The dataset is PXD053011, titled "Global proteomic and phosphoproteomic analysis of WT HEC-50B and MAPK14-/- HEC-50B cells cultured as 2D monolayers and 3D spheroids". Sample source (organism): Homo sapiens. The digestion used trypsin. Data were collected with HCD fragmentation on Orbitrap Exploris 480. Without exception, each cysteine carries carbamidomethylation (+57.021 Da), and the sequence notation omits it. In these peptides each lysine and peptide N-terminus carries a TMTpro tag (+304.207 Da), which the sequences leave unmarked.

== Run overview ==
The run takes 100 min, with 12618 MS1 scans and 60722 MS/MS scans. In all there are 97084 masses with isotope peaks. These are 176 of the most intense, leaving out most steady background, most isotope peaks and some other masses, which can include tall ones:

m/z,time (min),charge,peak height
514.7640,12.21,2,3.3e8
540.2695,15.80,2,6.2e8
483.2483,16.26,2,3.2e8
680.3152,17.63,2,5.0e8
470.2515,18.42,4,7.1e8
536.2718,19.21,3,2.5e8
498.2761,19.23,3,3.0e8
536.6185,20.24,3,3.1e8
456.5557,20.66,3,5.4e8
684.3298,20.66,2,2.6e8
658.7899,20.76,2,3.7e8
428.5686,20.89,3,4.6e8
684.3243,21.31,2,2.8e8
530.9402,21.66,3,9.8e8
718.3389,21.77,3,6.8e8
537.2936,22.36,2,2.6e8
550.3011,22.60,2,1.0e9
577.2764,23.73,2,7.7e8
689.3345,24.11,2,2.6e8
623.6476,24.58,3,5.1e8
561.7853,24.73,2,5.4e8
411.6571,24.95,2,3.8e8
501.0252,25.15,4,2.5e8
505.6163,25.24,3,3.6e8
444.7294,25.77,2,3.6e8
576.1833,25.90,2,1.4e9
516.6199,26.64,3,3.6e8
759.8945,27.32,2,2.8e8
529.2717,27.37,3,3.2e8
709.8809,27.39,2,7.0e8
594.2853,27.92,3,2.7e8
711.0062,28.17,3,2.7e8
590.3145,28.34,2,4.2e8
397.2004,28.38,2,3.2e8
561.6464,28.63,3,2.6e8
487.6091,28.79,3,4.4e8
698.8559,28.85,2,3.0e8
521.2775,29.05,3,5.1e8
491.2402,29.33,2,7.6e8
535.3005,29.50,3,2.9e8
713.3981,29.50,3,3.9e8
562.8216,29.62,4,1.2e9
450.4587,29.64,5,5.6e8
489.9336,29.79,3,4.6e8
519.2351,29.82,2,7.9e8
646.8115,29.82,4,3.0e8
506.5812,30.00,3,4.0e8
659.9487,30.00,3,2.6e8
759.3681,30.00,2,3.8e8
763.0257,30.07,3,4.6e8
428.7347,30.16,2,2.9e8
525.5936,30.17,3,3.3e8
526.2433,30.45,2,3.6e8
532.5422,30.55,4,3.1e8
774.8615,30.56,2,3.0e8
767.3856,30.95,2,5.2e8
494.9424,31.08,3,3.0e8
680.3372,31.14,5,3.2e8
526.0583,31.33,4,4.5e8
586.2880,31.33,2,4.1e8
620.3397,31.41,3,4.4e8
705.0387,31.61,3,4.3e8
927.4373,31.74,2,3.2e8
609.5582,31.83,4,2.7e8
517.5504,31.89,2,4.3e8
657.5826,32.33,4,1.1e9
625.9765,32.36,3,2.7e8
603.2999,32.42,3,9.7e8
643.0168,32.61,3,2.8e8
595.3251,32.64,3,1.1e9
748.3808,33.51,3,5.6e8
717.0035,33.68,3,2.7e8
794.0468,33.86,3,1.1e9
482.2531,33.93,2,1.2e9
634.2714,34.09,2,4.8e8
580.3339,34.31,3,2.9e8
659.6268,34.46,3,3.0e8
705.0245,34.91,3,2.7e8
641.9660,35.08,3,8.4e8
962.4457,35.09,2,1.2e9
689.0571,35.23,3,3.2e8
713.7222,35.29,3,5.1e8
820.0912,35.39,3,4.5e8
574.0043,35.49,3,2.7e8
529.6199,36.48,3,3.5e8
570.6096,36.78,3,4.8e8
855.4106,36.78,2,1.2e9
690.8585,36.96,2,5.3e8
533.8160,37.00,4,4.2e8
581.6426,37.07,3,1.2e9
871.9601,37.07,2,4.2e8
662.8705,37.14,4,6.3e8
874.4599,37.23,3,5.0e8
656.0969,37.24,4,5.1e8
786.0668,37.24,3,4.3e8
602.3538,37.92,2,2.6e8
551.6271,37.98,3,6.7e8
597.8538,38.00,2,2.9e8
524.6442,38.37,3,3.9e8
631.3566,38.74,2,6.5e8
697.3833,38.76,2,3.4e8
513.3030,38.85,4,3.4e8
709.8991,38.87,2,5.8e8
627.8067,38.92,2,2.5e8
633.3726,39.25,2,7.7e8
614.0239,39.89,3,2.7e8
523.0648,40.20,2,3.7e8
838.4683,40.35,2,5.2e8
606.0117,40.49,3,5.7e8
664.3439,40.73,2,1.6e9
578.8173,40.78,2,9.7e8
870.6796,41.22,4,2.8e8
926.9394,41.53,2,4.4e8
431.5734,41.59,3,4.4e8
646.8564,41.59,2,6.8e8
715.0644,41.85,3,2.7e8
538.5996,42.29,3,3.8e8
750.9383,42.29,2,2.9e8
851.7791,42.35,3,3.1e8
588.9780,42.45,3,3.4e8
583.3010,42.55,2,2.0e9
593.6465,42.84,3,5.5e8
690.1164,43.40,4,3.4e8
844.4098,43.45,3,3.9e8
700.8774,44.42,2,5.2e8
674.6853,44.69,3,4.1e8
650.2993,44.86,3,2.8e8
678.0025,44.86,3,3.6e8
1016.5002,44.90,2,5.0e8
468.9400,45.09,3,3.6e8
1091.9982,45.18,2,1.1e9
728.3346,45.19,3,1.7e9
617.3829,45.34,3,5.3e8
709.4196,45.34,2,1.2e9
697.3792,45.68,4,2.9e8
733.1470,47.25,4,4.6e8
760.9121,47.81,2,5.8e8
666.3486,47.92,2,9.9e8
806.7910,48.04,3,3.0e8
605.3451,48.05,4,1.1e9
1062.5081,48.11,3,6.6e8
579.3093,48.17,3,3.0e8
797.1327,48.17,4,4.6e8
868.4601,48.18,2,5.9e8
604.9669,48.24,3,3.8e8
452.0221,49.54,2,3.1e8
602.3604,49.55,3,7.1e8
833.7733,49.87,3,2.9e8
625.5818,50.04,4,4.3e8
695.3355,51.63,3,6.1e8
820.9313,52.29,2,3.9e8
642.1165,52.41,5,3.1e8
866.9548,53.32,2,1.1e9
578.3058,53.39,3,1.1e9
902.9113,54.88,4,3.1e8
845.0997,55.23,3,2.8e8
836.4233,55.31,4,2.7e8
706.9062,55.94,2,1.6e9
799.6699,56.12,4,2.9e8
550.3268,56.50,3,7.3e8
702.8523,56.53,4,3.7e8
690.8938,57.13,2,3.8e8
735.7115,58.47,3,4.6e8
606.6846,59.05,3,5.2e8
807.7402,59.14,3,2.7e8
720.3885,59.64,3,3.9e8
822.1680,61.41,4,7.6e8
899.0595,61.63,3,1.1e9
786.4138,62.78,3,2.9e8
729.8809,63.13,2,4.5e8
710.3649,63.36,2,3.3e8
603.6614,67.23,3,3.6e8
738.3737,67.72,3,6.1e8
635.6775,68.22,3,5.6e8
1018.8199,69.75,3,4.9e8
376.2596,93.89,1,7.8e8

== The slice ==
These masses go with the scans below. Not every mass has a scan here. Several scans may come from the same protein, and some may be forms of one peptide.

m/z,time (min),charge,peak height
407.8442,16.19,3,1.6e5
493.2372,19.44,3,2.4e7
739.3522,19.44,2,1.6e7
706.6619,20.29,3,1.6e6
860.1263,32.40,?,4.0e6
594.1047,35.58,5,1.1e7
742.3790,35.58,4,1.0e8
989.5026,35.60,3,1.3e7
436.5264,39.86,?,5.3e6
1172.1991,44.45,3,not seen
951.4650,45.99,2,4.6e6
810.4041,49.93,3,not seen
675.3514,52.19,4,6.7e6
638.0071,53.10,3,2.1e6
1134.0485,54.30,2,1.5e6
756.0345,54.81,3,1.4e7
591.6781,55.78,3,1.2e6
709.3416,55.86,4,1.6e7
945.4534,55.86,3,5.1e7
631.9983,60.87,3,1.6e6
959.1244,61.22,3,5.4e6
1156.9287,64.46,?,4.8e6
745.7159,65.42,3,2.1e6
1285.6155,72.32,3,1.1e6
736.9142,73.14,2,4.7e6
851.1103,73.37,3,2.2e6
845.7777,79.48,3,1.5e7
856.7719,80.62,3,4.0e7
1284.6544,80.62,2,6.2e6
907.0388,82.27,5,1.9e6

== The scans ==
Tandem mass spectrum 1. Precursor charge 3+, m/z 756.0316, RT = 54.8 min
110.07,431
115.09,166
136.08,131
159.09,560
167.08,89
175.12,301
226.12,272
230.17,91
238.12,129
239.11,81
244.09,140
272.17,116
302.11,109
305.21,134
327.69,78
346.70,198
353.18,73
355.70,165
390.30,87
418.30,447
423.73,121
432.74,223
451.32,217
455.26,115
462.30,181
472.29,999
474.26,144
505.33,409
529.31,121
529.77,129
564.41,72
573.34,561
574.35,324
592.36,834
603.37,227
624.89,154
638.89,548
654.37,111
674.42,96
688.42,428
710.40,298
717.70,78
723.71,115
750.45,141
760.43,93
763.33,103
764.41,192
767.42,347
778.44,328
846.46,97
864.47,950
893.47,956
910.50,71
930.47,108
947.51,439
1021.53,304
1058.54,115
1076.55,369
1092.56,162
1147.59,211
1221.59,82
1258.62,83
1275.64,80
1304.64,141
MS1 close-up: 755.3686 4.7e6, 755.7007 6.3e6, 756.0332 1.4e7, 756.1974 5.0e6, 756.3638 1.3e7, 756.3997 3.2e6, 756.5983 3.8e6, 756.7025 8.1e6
Peak identities: {"y1 +R": 175.12, "y4 +PSL": 472.29, "y5 +T": 573.34, "y6 +H": 710.40, "y6²⁺": 355.70, "y7 +G": 767.42, "y8 +P": 864.47, "y8²⁺": 432.74, "b1 +L": 418.30, "b2 +S": 505.33, "b3 +S": 592.36, "b4 +W": 778.44, "b5 +D": 893.47, "b6 +Q": 1021.53, "b7 +A": 1092.56, "y4-NH3": 455.26, "y6-H2O²⁺": 346.70, "y8-H2O": 846.46, "y8-H2O²⁺": 423.73, "y9-H3PO4": 947.51, "y9-H3PO4²⁺": 474.26, "y10-H3PO4": 1076.55, "y11-H3PO4": 1147.59, "y12-H3PO4": 1275.64, "b3-H2O": 574.35, "b4-H2O": 760.43, "b9-H3PO4": 1304.64, "a1": 390.30, "a4": 750.45, "int(HT)": 239.11, "int(DQ)": 244.09, "int(WD)": 302.11, "Imm-H": 110.07, "Imm-W": 159.09, "cleaved tag": 305.21}
Assignment: LSSWDQAET[Phospho]PGHTPSLR
Reliability: 0.99
Protein: Splicing factor 3B subunit 1 (SF3B1, O75533)

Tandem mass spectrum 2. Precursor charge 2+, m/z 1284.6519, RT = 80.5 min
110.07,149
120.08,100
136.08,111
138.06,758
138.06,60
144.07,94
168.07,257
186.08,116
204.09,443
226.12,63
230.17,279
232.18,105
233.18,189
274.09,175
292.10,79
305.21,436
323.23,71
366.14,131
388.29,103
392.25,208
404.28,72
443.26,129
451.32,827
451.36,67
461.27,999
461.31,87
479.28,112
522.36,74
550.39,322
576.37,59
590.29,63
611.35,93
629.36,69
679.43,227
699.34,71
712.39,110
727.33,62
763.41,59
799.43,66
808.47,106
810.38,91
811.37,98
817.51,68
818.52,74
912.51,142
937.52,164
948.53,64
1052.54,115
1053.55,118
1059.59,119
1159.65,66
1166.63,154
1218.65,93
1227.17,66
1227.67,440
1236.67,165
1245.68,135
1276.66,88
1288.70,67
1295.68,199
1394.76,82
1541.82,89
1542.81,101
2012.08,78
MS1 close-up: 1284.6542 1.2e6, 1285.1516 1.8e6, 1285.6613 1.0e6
Peak identities: {"y1 +K": 451.32, "y2 +V": 550.39, "y3 +E": 679.43, "y4 +E": 808.47, "y5 +E": 937.52, "y6 +D": 1052.54, "b1 +S": 392.25, "b4 +S[Phospho]PA": 727.33, "y8-H2O": 1276.66, "b2-H3PO4": 461.27, "b4-H3PO4": 629.36, "b5-H2O": 810.38, "a4": 699.34, "Imm-F": 120.08, "cleaved tag": 305.21, "y6 isotope": 1053.55}
Assignment: SS[Phospho]PATSLFVELDEEEVK
Reliability: 0.98
Protein: Bcl-2-like protein 13 (BCL2L13, Q9BXK5)

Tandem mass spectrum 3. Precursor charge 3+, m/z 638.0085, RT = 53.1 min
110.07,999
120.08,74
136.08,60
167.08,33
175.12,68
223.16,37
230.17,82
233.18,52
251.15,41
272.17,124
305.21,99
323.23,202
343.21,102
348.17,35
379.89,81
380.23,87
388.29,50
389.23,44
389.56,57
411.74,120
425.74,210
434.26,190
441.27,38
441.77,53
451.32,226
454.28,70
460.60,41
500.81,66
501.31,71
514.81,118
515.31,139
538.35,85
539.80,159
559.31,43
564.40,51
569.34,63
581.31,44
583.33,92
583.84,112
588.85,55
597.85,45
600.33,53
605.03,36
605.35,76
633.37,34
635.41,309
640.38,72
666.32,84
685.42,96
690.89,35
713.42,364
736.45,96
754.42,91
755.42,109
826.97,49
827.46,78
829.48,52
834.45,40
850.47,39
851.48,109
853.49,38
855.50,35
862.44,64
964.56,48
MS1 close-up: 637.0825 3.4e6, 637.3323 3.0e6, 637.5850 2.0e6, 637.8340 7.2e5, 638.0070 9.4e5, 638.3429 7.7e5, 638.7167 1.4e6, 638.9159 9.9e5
Peak identities: {"y1 +K": 451.32, "y2 +S": 538.35, "y3 +P": 635.41, "y4 +T": 736.45, "y5 +D": 851.48, "y6 +L": 964.56, "b1 +E": 434.26, "y5-NH3": 834.45, "y10-H3PO4²⁺": 690.89, "b3-H3PO4": 600.33, "b4-H3PO4": 713.42, "b5-H3PO4": 850.47, "b5-H3PO4²⁺": 425.74, "b7-H3PO4²⁺": 539.80, "precursor-H3PO4³⁺": 605.35, "int(LH-CO)": 223.16, "int(LH)": 251.15, "Imm-H": 110.07, "cleaved tag": 305.21}
Assignment: EPS[Phospho]LHLDTPSK
Reliability: 0.99
Protein: DNA topoisomerase 2-binding protein 1 (TOPBP1, Q92547)

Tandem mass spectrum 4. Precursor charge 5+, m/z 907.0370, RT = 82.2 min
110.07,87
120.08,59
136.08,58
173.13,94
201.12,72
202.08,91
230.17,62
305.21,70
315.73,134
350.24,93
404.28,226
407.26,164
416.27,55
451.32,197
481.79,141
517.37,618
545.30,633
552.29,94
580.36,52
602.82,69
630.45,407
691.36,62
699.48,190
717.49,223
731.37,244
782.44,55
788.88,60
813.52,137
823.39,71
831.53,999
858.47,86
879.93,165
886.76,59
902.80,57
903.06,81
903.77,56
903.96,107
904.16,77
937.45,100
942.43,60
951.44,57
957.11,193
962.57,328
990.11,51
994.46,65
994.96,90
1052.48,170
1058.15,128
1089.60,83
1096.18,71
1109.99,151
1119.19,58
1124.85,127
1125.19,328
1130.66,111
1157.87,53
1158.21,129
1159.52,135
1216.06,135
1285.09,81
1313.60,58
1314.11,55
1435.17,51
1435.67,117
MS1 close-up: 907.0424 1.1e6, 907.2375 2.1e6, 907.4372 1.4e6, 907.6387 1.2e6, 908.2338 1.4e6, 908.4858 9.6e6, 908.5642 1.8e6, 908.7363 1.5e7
Peak identities: {"y1 +K": 451.32, "y2 +E": 580.36, "y6": 1089.60, "y6²⁺": 545.30, "y7²⁺ +D": 602.82, "y9²⁺ +QE": 731.37, "y10²⁺ +D": 788.88, "b1 +V": 404.28, "b2 +I": 517.37, "b3 +L": 630.45, "b4 +S": 717.49, "b5 +N": 831.53, "b6 +M": 962.57, "y11-H3PO4²⁺": 823.39, "y12-H3PO4²⁺": 879.93, "y13-H3PO4²⁺": 937.45, "y14-H3PO4²⁺": 994.96, "y15-H3PO4²⁺": 1052.48, "y16-H3PO4²⁺": 1109.99, "y17-H3PO4²⁺": 1159.52, "y18-H3PO4²⁺": 1216.06, "y22-H3PO4²⁺": 1435.17, "b4-H2O": 699.48, "b5-H2O": 813.52, "b8-H2O": 1130.66, "int(LS-CO)": 173.13, "int(LS)": 201.12, "int(SN)": 202.08, "int(PFGHL)": 552.29, "Imm-H": 110.07, "Imm-F": 120.08, "cleaved tag": 305.21, "y22-H3PO4²⁺ isotope": 1435.67}
Assignment: VILSNMVSISSEPFGHLVDDDDIS[Phospho]DQEDHRSEEK
Reliability: 0.99
Protein: EARP and GARP complex-interacting protein 1 (EIPR1, Q53HC9)

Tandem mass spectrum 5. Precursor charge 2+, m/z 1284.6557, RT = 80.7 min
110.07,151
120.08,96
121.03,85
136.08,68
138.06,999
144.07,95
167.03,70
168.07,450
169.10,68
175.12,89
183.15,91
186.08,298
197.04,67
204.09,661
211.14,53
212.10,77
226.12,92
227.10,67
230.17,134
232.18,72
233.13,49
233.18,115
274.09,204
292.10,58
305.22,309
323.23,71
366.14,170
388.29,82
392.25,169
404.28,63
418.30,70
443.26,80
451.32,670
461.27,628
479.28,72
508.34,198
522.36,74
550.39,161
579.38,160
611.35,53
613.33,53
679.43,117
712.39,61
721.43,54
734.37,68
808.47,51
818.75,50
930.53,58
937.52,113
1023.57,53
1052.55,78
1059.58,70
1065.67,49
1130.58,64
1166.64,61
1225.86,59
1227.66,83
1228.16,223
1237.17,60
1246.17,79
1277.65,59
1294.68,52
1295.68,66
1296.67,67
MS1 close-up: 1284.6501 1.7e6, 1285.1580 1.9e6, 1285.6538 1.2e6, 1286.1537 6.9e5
Peak identities: {"y1 +K": 451.32, "y2 +V": 550.39, "y3 +E": 679.43, "y4 +E": 808.47, "y5 +E": 937.52, "y6 +D": 1052.55, "y8 +EL": 1294.68, "b1 +S": 392.25, "b2 +S": 479.28, "y8-NH3": 1277.65, "b2-H2O": 461.27, "b7-H3PO4": 930.53, "Imm-F": 120.08, "cleaved tag": 305.22}
Assignment: SSPAT[Phospho]SLFVELDEEEVK
Reliability: 0.40
Other contenders: SSPATS[Phospho]LFVELDEEEVK 0.35; SS[Phospho]PATSLFVELDEEEVK 0.25
The doubt is over which residue is modified.
Protein: Bcl-2-like protein 13 (BCL2L13, Q9BXK5)

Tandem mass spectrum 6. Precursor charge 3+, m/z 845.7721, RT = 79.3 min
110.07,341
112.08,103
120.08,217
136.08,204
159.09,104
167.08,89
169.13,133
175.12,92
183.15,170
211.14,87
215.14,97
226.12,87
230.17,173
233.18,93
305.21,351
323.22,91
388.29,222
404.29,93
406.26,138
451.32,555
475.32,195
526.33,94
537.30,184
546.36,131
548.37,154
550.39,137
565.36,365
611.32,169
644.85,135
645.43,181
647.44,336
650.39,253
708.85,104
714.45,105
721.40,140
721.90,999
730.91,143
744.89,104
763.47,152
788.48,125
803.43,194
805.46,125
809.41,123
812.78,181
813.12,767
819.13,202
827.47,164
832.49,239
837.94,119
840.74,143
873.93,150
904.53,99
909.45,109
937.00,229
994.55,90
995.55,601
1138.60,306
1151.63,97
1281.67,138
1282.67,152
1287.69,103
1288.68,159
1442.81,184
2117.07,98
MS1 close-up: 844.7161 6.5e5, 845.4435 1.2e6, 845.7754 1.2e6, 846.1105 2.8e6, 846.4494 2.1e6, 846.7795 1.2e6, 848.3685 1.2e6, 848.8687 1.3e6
Peak identities: {"y1 +K": 451.32, "y3 +GG": 565.36, "y7": 995.55, "y12²⁺": 803.43, "b1 +T": 406.26, "b2 +M": 537.30, "b3 +I": 650.39, "b4 +I": 763.47, "y13-H3PO4²⁺": 837.94, "b5-H3PO4": 832.49, "b10-H3PO4": 1442.81, "b10-H3PO4²⁺": 721.90, "b14-H3PO4²⁺": 937.00, "precursor-H3PO4³⁺": 813.12, "int(PERLD)": 611.32, "Imm-F": 120.08, "cleaved tag": 305.21}
Assignment: TMIIS[Phospho]PERLDPFADGGK
Reliability: 0.90
Protein: Splicing factor 3B subunit 1 (SF3B1, O75533)

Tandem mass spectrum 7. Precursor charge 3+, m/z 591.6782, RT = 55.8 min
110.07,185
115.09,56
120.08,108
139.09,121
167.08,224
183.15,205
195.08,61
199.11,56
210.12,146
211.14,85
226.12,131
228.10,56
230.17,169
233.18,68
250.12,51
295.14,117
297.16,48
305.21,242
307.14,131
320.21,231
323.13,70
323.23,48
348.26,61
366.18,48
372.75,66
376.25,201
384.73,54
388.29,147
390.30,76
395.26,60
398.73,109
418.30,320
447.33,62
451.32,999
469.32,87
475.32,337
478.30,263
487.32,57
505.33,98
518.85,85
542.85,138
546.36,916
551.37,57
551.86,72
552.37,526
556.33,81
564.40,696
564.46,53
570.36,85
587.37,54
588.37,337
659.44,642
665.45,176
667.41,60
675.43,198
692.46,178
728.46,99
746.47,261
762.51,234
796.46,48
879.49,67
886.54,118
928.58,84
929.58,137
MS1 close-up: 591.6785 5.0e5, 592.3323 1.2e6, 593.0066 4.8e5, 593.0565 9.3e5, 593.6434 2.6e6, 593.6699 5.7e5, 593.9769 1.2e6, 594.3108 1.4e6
Peak identities: {"y1 +K": 451.32, "y2 +L": 564.40, "y3 +Q": 692.46, "y4²⁺ +P": 395.26, "b1 +A": 376.25, "b2 +V": 475.32, "b3 +A": 546.36, "b4 +L": 659.44, "b5 +S": 746.47, "y3-NH3": 675.43, "y6-H3PO4": 929.58, "b5-H2O": 728.46, "b7-H3PO4": 886.54, "a1": 348.26, "a2": 447.33, "int(PQ)": 226.12, "cleaved tag": 305.21}
Assignment: AVALSAS[Phospho]PQLK
Reliability: 0.99
Protein: DNA topoisomerase 2-binding protein 1 (TOPBP1, Q92547)

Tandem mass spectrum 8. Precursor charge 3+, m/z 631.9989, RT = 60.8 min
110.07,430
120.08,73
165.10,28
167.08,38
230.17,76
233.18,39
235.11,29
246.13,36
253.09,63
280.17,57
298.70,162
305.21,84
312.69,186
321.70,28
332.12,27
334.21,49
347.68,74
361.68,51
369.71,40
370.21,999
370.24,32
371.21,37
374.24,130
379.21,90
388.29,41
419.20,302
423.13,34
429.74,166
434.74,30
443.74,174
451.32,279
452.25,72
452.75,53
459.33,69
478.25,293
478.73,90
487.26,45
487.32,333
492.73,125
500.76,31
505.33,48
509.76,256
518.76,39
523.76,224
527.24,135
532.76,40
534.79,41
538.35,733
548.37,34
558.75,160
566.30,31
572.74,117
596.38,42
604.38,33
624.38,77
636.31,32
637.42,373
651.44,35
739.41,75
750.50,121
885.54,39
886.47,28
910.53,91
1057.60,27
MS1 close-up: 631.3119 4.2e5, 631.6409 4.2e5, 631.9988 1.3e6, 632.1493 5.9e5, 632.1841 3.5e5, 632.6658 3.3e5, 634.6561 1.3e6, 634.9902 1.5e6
Peak identities: {"y1 +K": 451.32, "y2 +S": 538.35, "y3 +V": 637.42, "y4 +L": 750.50, "y5 +C": 910.53, "y6 +F": 1057.60, "b3²⁺ +S[Phospho]IH": 361.68, "b4²⁺ +D": 419.20, "b5²⁺ +F": 492.73, "b6²⁺ +C": 572.74, "b2-H3PO4": 487.32, "b3-H3PO4": 624.38, "b3-H3PO4²⁺": 312.69, "b4-H3PO4": 739.41, "b4-H3PO4²⁺": 370.21, "b5-H3PO4²⁺": 443.74, "b6-H3PO4²⁺": 523.76, "int(HD)": 253.09, "int(DFC)": 423.13, "Imm-H": 110.07, "Imm-F": 120.08, "cleaved tag": 305.21}
Assignment: S[Phospho]IHDFCLVSK
Reliability: 0.99
Protein: Kunitz-type protease inhibitor 2 (SPINT2, O43291)

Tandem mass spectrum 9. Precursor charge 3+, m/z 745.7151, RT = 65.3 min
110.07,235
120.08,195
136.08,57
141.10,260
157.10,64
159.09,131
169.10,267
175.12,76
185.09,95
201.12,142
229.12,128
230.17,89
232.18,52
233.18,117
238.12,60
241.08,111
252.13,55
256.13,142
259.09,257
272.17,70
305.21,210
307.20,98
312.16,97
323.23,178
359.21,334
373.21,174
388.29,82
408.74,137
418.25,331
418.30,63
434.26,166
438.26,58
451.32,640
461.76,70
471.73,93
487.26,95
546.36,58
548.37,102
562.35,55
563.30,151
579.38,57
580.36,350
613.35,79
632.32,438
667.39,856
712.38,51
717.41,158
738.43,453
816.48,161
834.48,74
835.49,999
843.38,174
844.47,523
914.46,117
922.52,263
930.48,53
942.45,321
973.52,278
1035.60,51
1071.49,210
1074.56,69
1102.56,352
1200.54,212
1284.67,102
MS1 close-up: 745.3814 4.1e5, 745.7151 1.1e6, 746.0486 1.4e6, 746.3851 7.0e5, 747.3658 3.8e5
Peak identities: {"y1 +K": 451.32, "y2 +E": 580.36, "y3 +S": 667.39, "y4 +A": 738.43, "y5 +P": 835.49, "y5²⁺": 418.25, "y6 +S": 922.52, "y6²⁺": 461.76, "y7 +L": 1035.60, "b1 +E": 434.26, "b2 +E": 563.30, "b4 +S[Phospho]L": 843.38, "b5 +V": 942.45, "b6 +E": 1071.49, "b7 +E": 1200.54, "y2-H2O": 562.35, "b3-H3PO4": 632.32, "b5-H3PO4": 844.47, "b6-H3PO4": 973.52, "b7-H3PO4": 1102.56, "int(PA-CO)": 141.10, "int(SP-CO)": 157.10, "int(PA)": 169.10, "int(SP)": 185.09, "int(LS)": 201.12, "int(VE)": 229.12, "int(SPA-H2O)": 238.12, "int(EE-H2O)": 241.08, "int(SPA)": 256.13, "int(EE)": 259.09, "cleaved tag": 305.21}
Assignment: EES[Phospho]LVEELSPASEK
Reliability: 0.99
Protein: Bcl-2-like protein 13 (BCL2L13, Q9BXK5)

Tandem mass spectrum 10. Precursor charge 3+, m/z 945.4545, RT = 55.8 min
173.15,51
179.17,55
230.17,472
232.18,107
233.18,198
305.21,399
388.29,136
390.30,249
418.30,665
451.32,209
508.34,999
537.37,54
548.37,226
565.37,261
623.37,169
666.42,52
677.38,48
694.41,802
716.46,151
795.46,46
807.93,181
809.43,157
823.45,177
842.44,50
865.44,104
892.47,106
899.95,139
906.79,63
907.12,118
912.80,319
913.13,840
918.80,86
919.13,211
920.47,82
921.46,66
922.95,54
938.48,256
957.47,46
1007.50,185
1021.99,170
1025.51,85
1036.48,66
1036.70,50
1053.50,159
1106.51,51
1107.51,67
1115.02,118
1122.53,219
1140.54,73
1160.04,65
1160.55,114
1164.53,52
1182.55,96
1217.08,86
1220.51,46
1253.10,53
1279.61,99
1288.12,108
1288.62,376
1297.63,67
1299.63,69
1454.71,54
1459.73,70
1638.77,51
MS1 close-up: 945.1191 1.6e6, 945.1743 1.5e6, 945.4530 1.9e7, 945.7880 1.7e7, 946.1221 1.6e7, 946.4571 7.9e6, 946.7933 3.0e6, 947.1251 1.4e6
Peak identities: {"y1 +K": 451.32, "y2 +G": 508.34, "y3 +D": 623.37, "y5 +DA": 809.43, "y6 +E": 938.48, "y7 +D": 1053.50, "y8 +E": 1182.55, "y9²⁺ +K": 807.93, "y10²⁺ +D": 865.44, "y11²⁺ +D": 922.95, "b1 +L": 418.30, "b2 +F": 565.37, "b3 +E": 694.41, "b4 +E": 823.45, "b7 +S[Phospho]DD": 1220.51, "y4-NH3": 677.38, "y6-H2O": 920.47, "y6-NH3": 921.46, "y7-NH3": 1036.48, "y8-H2O": 1164.53, "y12-H3PO4²⁺": 957.47, "y15-H3PO4²⁺": 1160.04, "b5-H3PO4": 892.47, "b6-H3PO4": 1007.50, "b7-H3PO4": 1122.53, "b9-H3PO4²⁺": 842.44, "b10-H3PO4²⁺": 899.95, "b12-H3PO4²⁺": 1021.99, "b14-H3PO4²⁺": 1115.02, "a1": 390.30, "a2": 537.37, "a3": 666.42, "a4": 795.46, "precursor-H3PO4³⁺": 912.80, "cleaved tag": 305.21, "precursor-H3PO4³⁺ isotope": 913.13, "y15-H3PO4²⁺ isotope": 1160.55}
Assignment: LFEES[Phospho]DDKEDEDADGK
Reliability: 0.99
Protein: 17S U2 SnRNP complex component HTATSF1 (HTATSF1, O43719)

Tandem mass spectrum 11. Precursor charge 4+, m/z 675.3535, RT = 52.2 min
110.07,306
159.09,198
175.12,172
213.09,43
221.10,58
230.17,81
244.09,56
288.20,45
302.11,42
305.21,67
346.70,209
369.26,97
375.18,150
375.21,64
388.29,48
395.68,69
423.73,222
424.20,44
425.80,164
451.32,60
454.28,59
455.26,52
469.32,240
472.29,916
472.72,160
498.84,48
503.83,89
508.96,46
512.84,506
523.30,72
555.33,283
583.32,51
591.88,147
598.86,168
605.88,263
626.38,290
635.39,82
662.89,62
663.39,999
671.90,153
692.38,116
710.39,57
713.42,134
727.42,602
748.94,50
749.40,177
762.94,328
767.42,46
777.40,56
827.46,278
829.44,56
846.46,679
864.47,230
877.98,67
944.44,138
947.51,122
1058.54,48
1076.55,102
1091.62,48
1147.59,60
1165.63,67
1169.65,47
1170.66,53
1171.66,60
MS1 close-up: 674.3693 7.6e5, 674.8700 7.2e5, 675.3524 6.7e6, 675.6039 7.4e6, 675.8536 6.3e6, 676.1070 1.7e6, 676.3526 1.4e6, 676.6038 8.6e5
Peak identities: {"y1 +R": 175.12, "y2 +L": 288.20, "y4 +PS": 472.29, "y6²⁺ +HT[Phospho]": 395.68, "y7²⁺ +G": 424.20, "y8 +P": 944.44, "y8²⁺": 472.72, "b1²⁺ +K": 369.26, "b2²⁺ +L": 425.80, "b3²⁺ +S": 469.32, "b4²⁺ +S": 512.84, "b5²⁺ +W": 605.88, "b6²⁺ +D": 663.39, "b7²⁺ +Q": 727.42, "b8²⁺ +A": 762.94, "b9²⁺ +E": 827.46, "b10²⁺ +T": 877.98, "y4-H2O": 454.28, "y4-NH3": 455.26, "y5-H3PO4": 555.33, "y6-H3PO4": 692.38, "y6-H3PO4²⁺": 346.70, "y7-H3PO4": 749.40, "y7-H3PO4²⁺": 375.21, "y8-H3PO4": 846.46, "y8-H3PO4²⁺": 423.73, "y9-H3PO4": 947.51, "y10-H3PO4": 1076.55, "y11-H3PO4": 1147.59, "b4-H2O²⁺": 503.83, "int(DQ)": 244.09, "int(WD)": 302.11, "Imm-H": 110.07, "Imm-W": 159.09, "cleaved tag": 305.21}
Assignment: KLSSWDQAETPGHT[Phospho]PSLR
Reliability: 0.99
Protein: Splicing factor 3B subunit 1 (SF3B1, O75533)

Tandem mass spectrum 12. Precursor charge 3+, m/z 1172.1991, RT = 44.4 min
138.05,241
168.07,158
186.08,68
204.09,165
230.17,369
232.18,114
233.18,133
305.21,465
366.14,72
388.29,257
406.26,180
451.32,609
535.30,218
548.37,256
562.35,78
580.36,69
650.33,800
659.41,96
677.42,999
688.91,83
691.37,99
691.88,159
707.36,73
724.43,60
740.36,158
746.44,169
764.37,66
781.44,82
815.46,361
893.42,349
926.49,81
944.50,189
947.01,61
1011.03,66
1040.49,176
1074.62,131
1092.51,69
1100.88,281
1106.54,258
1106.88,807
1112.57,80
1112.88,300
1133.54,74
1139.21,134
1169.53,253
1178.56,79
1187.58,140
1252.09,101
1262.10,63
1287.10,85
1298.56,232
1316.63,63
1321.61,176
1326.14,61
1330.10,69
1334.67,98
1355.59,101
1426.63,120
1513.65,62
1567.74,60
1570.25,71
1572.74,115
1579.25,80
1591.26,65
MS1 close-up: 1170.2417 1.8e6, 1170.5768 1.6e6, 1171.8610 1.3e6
Peak identities: {"y1 +K": 451.32, "y2 +E": 580.36, "y3 +P": 677.42, "y7": 1572.74, "b1 +T": 406.26, "b2 +E": 535.30, "b3 +D": 650.33, "b4 +G": 707.36, "b5 +G": 764.37, "b6 +E": 893.42, "b7 +F": 1040.49, "b8 +E": 1169.53, "b9 +E": 1298.56, "b10 +G": 1355.59, "b11 +A": 1426.63, "b12 +S": 1513.65, "b17²⁺": 1187.58, "b18²⁺ +E": 1252.09, "y2-H2O": 562.35, "y3-H2O": 659.41, "y4-H3PO4": 746.44, "y17-H3PO4²⁺": 1262.10, "b17-H2O²⁺": 1178.56, "precursor-H3PO4³⁺": 1139.21, "cleaved tag": 305.21}
Assignment: TEDGGEFEEGASENNAKES[Phospho]S[Phospho]PEK with an M+1 precursor
Reliability: 0.98
Protein: 17S U2 SnRNP complex component HTATSF1 (HTATSF1, O43719)

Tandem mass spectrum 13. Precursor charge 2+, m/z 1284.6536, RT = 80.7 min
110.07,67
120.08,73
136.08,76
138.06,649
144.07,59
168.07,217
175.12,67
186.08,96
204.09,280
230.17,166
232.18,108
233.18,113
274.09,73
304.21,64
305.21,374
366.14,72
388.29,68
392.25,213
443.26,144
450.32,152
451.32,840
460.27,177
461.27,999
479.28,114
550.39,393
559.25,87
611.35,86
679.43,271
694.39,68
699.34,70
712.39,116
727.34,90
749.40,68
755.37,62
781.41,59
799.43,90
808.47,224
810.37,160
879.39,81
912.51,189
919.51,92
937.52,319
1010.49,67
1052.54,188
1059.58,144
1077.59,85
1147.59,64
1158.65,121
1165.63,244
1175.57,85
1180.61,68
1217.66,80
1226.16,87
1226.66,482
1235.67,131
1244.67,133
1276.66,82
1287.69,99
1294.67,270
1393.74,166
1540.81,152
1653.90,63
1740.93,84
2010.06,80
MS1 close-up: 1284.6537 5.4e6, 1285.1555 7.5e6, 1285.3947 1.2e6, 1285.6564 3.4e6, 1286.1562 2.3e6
Same precursor as scan 2 and at about the same time. The peaks in common include that scan's b1, b4, y1, y2, y3, y4, y5 and y6.
Peak identities: {"y1 +K": 451.32, "y2 +V": 550.39, "y3 +E": 679.43, "y4 +E": 808.47, "y5 +E": 937.52, "y6 +D": 1052.54, "y7 +L": 1165.63, "y8 +E": 1294.67, "y9 +V": 1393.74, "y10 +F": 1540.81, "y11 +L": 1653.90, "y12 +S": 1740.93, "y15 +PAT": 2010.06, "b1 +S": 392.25, "b2 +S[Phospho]": 559.25, "b4 +PA": 727.34, "b8": 1175.57, "y5-H2O": 919.51, "y8-H2O": 1276.66, "b2-H3PO4": 461.27, "b5-H2O": 810.37, "b7-H2O": 1010.49, "b8-H3PO4": 1077.59, "a4": 699.34, "precursor-H3PO4²⁺": 1235.67, "Imm-F": 120.08, "cleaved tag": 305.21}
Assignment: SS[Phospho]PATSLFVELDEEEVK
Reliability: 0.99
Protein: Bcl-2-like protein 13 (BCL2L13, Q9BXK5)

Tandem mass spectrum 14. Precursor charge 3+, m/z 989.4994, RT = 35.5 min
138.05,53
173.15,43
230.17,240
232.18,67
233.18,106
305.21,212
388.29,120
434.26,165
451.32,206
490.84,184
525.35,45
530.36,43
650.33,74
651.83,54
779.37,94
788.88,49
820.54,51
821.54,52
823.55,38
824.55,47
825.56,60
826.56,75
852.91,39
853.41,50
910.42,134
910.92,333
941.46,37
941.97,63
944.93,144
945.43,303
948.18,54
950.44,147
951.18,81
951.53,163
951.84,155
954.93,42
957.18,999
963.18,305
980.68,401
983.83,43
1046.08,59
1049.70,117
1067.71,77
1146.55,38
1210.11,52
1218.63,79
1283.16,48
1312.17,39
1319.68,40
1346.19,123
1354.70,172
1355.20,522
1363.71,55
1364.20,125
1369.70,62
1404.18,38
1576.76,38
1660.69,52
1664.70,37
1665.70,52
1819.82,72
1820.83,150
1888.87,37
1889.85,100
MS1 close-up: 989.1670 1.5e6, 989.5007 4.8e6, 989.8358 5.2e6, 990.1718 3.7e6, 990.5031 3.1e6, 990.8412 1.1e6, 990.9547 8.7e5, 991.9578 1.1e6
Peak identities: {"y1 +K": 451.32, "y3 +PK": 980.68, "y3²⁺": 490.84, "b1 +E": 434.26, "b3 +SE": 650.33, "b4 +E": 779.37, "b6 +GN": 950.44, "b8 +PV": 1146.55, "b9²⁺ +R": 651.83, "b13²⁺": 852.91, "b14 +D": 1819.82, "b14²⁺": 910.42, "y4-H3PO4": 1049.70, "y4-H3PO4²⁺": 525.35, "b15-H3PO4²⁺": 944.93, "precursor-NH3³⁺": 983.83, "cleaved tag": 305.21, "b13²⁺ isotope": 853.41, "b15-H3PO4²⁺ isotope": 945.43, "b14 isotope": 1820.83}
Assignment: ESEEGNPVRGSEEDS[Phospho]PKK
Reliability: 0.99
Protein: 17S U2 SnRNP complex component HTATSF1 (HTATSF1, O43719)

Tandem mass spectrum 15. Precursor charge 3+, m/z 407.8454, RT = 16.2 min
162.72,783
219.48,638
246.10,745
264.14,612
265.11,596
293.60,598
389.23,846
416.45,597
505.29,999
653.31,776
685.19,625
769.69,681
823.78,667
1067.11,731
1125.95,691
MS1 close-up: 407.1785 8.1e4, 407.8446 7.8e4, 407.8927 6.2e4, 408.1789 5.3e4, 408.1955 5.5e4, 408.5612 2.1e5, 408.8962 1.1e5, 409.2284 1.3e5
Peak identities: no ion series assigned
Assignment: unassigned

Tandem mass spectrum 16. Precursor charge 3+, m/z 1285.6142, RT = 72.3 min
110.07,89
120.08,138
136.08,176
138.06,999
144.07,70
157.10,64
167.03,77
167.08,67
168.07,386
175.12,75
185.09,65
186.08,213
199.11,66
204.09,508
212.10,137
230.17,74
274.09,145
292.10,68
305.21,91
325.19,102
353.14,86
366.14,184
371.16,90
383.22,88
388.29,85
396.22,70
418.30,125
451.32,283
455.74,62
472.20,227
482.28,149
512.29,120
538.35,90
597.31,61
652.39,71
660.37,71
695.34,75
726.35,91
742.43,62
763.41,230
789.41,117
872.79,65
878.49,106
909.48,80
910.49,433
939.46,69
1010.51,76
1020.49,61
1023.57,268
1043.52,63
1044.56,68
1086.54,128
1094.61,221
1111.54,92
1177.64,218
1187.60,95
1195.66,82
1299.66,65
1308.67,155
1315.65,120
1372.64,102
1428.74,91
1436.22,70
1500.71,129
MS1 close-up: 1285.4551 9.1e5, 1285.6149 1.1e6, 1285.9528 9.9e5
Peak identities: {"y1 +R": 175.12, "y3 +HA": 383.22, "y4 +V": 482.28, "y5 +D": 597.31, "y6 +E": 726.35, "y8 +NV": 939.46, "y9 +A": 1010.51, "y10 +T": 1111.54, "y13 +SSS": 1372.64, "y15 +GA": 1500.71, "b1 +I": 418.30, "b4 +TED": 763.41, "b5 +F": 910.49, "b6 +I": 1023.57, "b7 +A": 1094.61, "b8 +T": 1195.66, "b8-H2O": 1177.64, "Imm-H": 110.07, "Imm-F": 120.08, "Imm-Y": 136.08, "cleaved tag": 305.21}
Assignment: ITEDFIATYQANYGFSNDGASSSTANVEDVHAR
Reliability: 0.99
Protein: 17S U2 SnRNP complex component HTATSF1 (HTATSF1, O43719)

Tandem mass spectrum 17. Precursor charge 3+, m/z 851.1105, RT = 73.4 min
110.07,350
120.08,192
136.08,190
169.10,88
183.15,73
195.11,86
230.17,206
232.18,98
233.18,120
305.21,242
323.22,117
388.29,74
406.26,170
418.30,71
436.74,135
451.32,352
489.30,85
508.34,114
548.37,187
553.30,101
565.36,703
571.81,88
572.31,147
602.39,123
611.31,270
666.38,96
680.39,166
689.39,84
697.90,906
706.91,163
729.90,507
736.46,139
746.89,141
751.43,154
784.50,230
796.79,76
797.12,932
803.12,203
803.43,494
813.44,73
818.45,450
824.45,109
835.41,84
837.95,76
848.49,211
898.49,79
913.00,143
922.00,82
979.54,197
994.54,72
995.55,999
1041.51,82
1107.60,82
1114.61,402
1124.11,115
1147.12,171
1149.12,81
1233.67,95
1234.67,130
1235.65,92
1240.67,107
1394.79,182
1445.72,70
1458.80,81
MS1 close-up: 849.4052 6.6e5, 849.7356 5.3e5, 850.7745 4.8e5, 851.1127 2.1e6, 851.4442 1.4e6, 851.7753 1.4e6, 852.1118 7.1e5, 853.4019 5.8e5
Compared with scan 6, the neutral mass is about 16.02 Da heavier. The peaks in common include that scan's b1, y1, y3, y7 and y12²⁺.
Peak identities: {"y1 +K": 451.32, "y2 +G": 508.34, "y3 +G": 565.36, "y4 +D": 680.39, "y5 +A": 751.43, "y6 +F": 898.49, "y7 +P": 995.55, "y12²⁺": 803.43, "b1 +T": 406.26, "b2 +M[Oxidation]": 553.30, "b3 +I": 666.38, "y13-H3PO4²⁺": 837.95, "b2-CH4SO": 489.30, "b3-CH4SO": 602.39, "b5-H3PO4": 848.49, "b10-H3PO4": 1458.80, "b10-H3PO4²⁺": 729.90, "precursor-H3PO4³⁺": 818.45, "int(PERLD)": 611.31, "Imm-F": 120.08, "cleaved tag": 305.21}
Assignment: TM[Oxidation]IIS[Phospho]PERLDPFADGGK
Reliability: 0.99
Protein: Splicing factor 3B subunit 1 (SF3B1, O75533)

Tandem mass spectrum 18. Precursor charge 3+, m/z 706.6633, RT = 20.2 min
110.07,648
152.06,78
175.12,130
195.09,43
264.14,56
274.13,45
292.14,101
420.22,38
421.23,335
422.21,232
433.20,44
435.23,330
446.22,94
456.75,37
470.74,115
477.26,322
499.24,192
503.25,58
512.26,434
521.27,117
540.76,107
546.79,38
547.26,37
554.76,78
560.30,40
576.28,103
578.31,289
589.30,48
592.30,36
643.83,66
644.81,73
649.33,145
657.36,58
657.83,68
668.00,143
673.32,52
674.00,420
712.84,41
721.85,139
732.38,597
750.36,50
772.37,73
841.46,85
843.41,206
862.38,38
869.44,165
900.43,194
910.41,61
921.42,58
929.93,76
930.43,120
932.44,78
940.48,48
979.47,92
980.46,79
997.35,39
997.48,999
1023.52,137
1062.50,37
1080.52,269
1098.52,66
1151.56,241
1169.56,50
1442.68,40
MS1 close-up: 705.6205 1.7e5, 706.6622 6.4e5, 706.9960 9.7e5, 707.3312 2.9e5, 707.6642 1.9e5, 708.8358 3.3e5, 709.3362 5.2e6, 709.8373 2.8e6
Peak identities: {"y1 +R": 175.12, "y4 +SSA": 420.22, "y5 +T": 521.27, "y6 +A": 592.30, "y7 +G": 649.33, "y9 +HG": 843.41, "y9²⁺": 422.21, "y10 +G": 900.43, "y11 +P": 997.48, "y11²⁺": 499.24, "b2 +GD": 477.26, "b3 +T": 578.31, "b5 +PG": 732.38, "b6 +H": 869.44, "b6²⁺": 435.23, "b7 +A": 940.48, "b7²⁺": 470.74, "y5-H2O": 503.25, "y11-H2O": 979.47, "y11-NH3": 980.46, "y12-H3PO4": 1080.52, "y12-H3PO4²⁺": 540.76, "y13-H3PO4": 1151.56, "y13-H3PO4²⁺": 576.28, "y14-H3PO4²⁺": 644.81, "y15-H3PO4²⁺": 673.32, "y16-H3PO4": 1442.68, "y16-H3PO4²⁺": 721.85, "y17-H3PO4²⁺": 772.37, "b3-H2O": 560.30, "b4-H2O": 657.36, "b8-H3PO4": 1023.52, "b8-H3PO4²⁺": 512.26, "b10-H3PO4²⁺": 589.30, "b11-H3PO4²⁺": 657.83, "precursor-H3PO4³⁺": 674.00, "int(GH)": 195.09, "int(PGH)": 292.14, "Imm-H": 110.07}
Assignment: GDTPGHAT[Phospho]PGHGGATSSAR
Reliability: 0.99
Protein: Splicing factor 3B subunit 1 (SF3B1, O75533)

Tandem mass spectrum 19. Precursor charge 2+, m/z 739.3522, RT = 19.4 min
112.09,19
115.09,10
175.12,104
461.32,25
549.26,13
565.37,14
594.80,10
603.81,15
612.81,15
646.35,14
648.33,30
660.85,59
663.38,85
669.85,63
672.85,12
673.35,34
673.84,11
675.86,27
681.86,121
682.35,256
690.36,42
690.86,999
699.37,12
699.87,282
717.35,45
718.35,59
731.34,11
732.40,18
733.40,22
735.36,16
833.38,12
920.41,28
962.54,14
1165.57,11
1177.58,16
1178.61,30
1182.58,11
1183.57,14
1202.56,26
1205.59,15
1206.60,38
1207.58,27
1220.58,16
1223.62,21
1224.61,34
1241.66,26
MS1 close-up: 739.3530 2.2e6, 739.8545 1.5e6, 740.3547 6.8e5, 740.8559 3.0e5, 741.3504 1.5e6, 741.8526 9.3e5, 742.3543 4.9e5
Peak identities: {"y1 +R": 175.12, "y5": 549.26, "y6 +V": 648.33, "b1 +R": 461.32, "b3 +SD": 663.38, "y7-H3PO4": 717.35, "b3-NH3": 646.35, "b4-H3PO4": 732.40, "precursor-H3PO4²⁺": 690.36, "Imm-R-NH3": 112.09}
Assignment: RSDS[Phospho]VSASER
Reliability: 0.90
Protein: 17S U2 SnRNP complex component HTATSF1 (HTATSF1, O43719)

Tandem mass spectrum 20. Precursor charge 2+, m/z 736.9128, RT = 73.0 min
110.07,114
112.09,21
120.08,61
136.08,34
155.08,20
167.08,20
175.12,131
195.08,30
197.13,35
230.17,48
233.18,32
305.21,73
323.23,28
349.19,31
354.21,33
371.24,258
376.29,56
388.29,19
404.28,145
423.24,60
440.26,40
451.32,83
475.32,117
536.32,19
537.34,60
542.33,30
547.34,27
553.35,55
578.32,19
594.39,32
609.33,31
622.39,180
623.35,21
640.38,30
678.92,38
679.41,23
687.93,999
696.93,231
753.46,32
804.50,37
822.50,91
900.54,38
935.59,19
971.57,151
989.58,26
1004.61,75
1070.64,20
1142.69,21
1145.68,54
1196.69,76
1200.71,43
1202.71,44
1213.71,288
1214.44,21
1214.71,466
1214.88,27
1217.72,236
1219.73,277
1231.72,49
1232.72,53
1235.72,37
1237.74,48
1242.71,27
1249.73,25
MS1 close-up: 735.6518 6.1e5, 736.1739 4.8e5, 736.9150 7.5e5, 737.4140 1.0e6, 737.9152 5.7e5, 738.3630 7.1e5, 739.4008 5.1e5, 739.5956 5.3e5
Peak identities: {"y1 +R": 175.12, "y3 +PV": 371.24, "b1 +V": 404.28, "b2 +A": 475.32, "b3 +F": 622.39, "b5 +IS": 822.50, "b6 +L": 935.59, "y3-NH3": 354.21, "y4-H3PO4": 440.26, "y5-H3PO4": 553.35, "y6-H3PO4": 640.38, "y7-H3PO4": 753.46, "y8-H3PO4": 900.54, "y9-H3PO4": 971.57, "b5-H2O": 804.50, "b7-H3PO4": 1004.61, "a1": 376.29, "a3": 594.39, "precursor-H3PO4²⁺": 687.93, "int(PV)": 197.13, "Imm-R-NH3": 112.09, "Imm-F": 120.08, "cleaved tag": 305.21}
Assignment: VAFISLS[Phospho]PVR
Reliability: 0.99
Protein: Ubinuclein-2 (UBN2, Q6ZU65)

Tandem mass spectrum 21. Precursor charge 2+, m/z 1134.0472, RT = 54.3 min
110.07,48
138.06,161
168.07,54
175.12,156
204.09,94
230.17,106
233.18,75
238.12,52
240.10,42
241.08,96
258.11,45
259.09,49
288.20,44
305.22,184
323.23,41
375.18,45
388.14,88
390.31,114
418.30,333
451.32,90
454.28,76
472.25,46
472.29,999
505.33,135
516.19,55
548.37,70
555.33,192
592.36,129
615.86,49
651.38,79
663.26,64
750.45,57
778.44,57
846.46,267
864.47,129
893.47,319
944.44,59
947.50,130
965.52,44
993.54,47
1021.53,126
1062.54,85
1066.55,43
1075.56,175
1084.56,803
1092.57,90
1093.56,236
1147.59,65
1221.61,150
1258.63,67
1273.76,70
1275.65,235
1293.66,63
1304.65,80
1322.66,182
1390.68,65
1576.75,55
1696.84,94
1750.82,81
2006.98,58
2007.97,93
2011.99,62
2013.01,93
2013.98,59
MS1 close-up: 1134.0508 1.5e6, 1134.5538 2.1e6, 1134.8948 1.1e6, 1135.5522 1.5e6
Peak identities: {"y1 +R": 175.12, "y2 +L": 288.20, "y4 +PS": 472.29, "y8": 944.44, "b1 +L": 418.30, "b2 +S": 505.33, "b3 +S": 592.36, "b4 +W": 778.44, "b5 +D": 893.47, "b6 +Q": 1021.53, "b7 +A": 1092.57, "b8 +E": 1221.61, "b9 +T": 1322.66, "y4-H2O": 454.28, "y5-H3PO4": 555.33, "y8-H3PO4": 846.46, "y9-H3PO4": 947.50, "y11-H3PO4": 1147.59, "y12-H3PO4": 1275.65, "y13-H3PO4": 1390.68, "y14-H3PO4": 1576.75, "y16-H3PO4": 1750.82, "b9-H2O": 1304.65, "b13-H3PO4": 1696.84, "a1": 390.31, "a4": 750.45, "a6": 993.54, "precursor-H3PO4²⁺": 1084.56, "Imm-H": 110.07, "cleaved tag": 305.22, "b7 isotope": 1093.56}
Assignment: LSSWDQAETPGHT[Phospho]PSLR with an M+1 precursor
Reliability: 0.98
Protein: Splicing factor 3B subunit 1 (SF3B1, O75533)

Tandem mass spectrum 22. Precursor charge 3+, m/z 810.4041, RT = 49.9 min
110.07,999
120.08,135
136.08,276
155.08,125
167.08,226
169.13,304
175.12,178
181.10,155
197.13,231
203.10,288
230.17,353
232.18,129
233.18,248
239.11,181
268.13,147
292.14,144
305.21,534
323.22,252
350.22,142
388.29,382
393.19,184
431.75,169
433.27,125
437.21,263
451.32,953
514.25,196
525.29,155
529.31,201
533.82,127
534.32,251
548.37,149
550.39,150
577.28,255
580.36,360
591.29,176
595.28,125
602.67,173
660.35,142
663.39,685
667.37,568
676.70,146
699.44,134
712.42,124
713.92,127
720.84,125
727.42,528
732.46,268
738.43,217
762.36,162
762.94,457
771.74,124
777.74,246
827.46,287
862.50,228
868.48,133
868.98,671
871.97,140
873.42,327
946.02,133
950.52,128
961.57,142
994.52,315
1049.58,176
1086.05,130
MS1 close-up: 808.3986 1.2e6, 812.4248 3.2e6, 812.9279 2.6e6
Against scan 11, this peptide measures about 269.19 Da lighter. The peaks in common include that scan's b6²⁺, b7²⁺, b8²⁺ and b9²⁺.
Peak identities: {"y2 +PS": 203.10, "y6": 595.28, "b6²⁺": 663.39, "b7²⁺ +Q": 727.42, "b8²⁺ +A": 762.94, "b9²⁺ +E": 827.46, "y6-H2O": 577.28, "b10-H3PO4²⁺": 868.98, "b12-H3PO4²⁺": 946.02, "int(PGH)": 292.14, "int(PGHT)": 393.19, "Imm-H": 110.07, "cleaved tag": 305.21}
Assignment: KLSSWDQAET[Phospho]PGHTPS
Reliability: 0.75
Other contenders: anything else 0.25
Protein: Splicing factor 3B subunit 1 (SF3B1, O75533), if the peptide is right

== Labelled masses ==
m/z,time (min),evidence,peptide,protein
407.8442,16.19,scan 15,unknown,-
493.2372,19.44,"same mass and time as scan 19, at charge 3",RSDS[Phospho]VSASER,HTATSF1
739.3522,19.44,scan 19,RSDS[Phospho]VSASER,HTATSF1
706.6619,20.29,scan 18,GDTPGHAT[Phospho]PGHGGATSSAR,SF3B1
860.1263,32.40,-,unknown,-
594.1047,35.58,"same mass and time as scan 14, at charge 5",ESEEGNPVRGSEEDS[Phospho]PKK,HTATSF1
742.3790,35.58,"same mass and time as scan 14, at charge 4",ESEEGNPVRGSEEDS[Phospho]PKK,HTATSF1
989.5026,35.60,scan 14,ESEEGNPVRGSEEDS[Phospho]PKK,HTATSF1
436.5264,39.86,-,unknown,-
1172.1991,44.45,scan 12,TEDGGEFEEGASENNAKES[Phospho]S[Phospho]PEK with an M+1 precursor,HTATSF1
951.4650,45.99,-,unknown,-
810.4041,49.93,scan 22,KLSSWDQAET[Phospho]PGHTPS (uncertain),"SF3B1, if the peptide is right"
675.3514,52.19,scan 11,KLSSWDQAETPGHT[Phospho]PSLR,SF3B1
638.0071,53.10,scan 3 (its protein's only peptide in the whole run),EPS[Phospho]LHLDTPSK,TOPBP1 (rests on one peptide)
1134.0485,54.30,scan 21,LSSWDQAETPGHT[Phospho]PSLR with an M+1 precursor,SF3B1
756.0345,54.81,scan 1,LSSWDQAET[Phospho]PGHTPSLR,SF3B1
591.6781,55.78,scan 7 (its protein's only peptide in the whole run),AVALSAS[Phospho]PQLK,TOPBP1 (rests on one peptide)
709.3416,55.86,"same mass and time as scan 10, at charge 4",LFEES[Phospho]DDKEDEDADGK,HTATSF1
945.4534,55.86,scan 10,LFEES[Phospho]DDKEDEDADGK,HTATSF1
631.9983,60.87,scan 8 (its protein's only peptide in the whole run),S[Phospho]IHDFCLVSK,SPINT2 (rests on one peptide)
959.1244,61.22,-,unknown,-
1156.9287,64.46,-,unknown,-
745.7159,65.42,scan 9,EES[Phospho]LVEELSPASEK,BCL2L13
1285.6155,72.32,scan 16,ITEDFIATYQANYGFSNDGASSSTANVEDVHAR,HTATSF1
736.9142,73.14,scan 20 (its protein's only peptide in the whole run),VAFISLS[Phospho]PVR,UBN2 (rests on one peptide)
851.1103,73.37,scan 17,TM[Oxidation]IIS[Phospho]PERLDPFADGGK,SF3B1
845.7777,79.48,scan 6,TMIIS[Phospho]PERLDPFADGGK,SF3B1
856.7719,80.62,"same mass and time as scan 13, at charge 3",SS[Phospho]PATSLFVELDEEEVK,BCL2L13
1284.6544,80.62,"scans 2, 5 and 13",SS[Phospho]PATSLFVELDEEEVK,BCL2L13
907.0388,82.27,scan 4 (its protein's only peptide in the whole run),VILSNMVSISSEPFGHLVDDDDIS[Phospho]DQEDHRSEEK,EIPR1 (rests on one peptide)

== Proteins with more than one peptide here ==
- Scans 1, 6, 11, 17, 18 and 21: 4 peptides of Splicing factor 3B subunit 1 (SF3B1, O75533). These scans cover residues 125-141, 214-231 and 271-289 of its 1304 residues. Scan 22 may belong here too.
- Scans 2, 5, 9 and 13: 2 peptides of Bcl-2-like protein 13 (BCL2L13, Q9BXK5). These scans cover residues 370-386 and 418-431 of its 485 residues.
- Scans 3 and 7: 2 peptides of DNA topoisomerase 2-binding protein 1 (TOPBP1, Q92547). These scans cover residues 815-825 and 882-892 of its 1522 residues.
- Scans 10, 12, 14, 16 and 19: 5 peptides of 17S U2 SnRNP complex component HTATSF1 (HTATSF1, O43719). These scans cover residues 63-95, 384-393, 434-456, 484-501 and 672-687 of its 755 residues.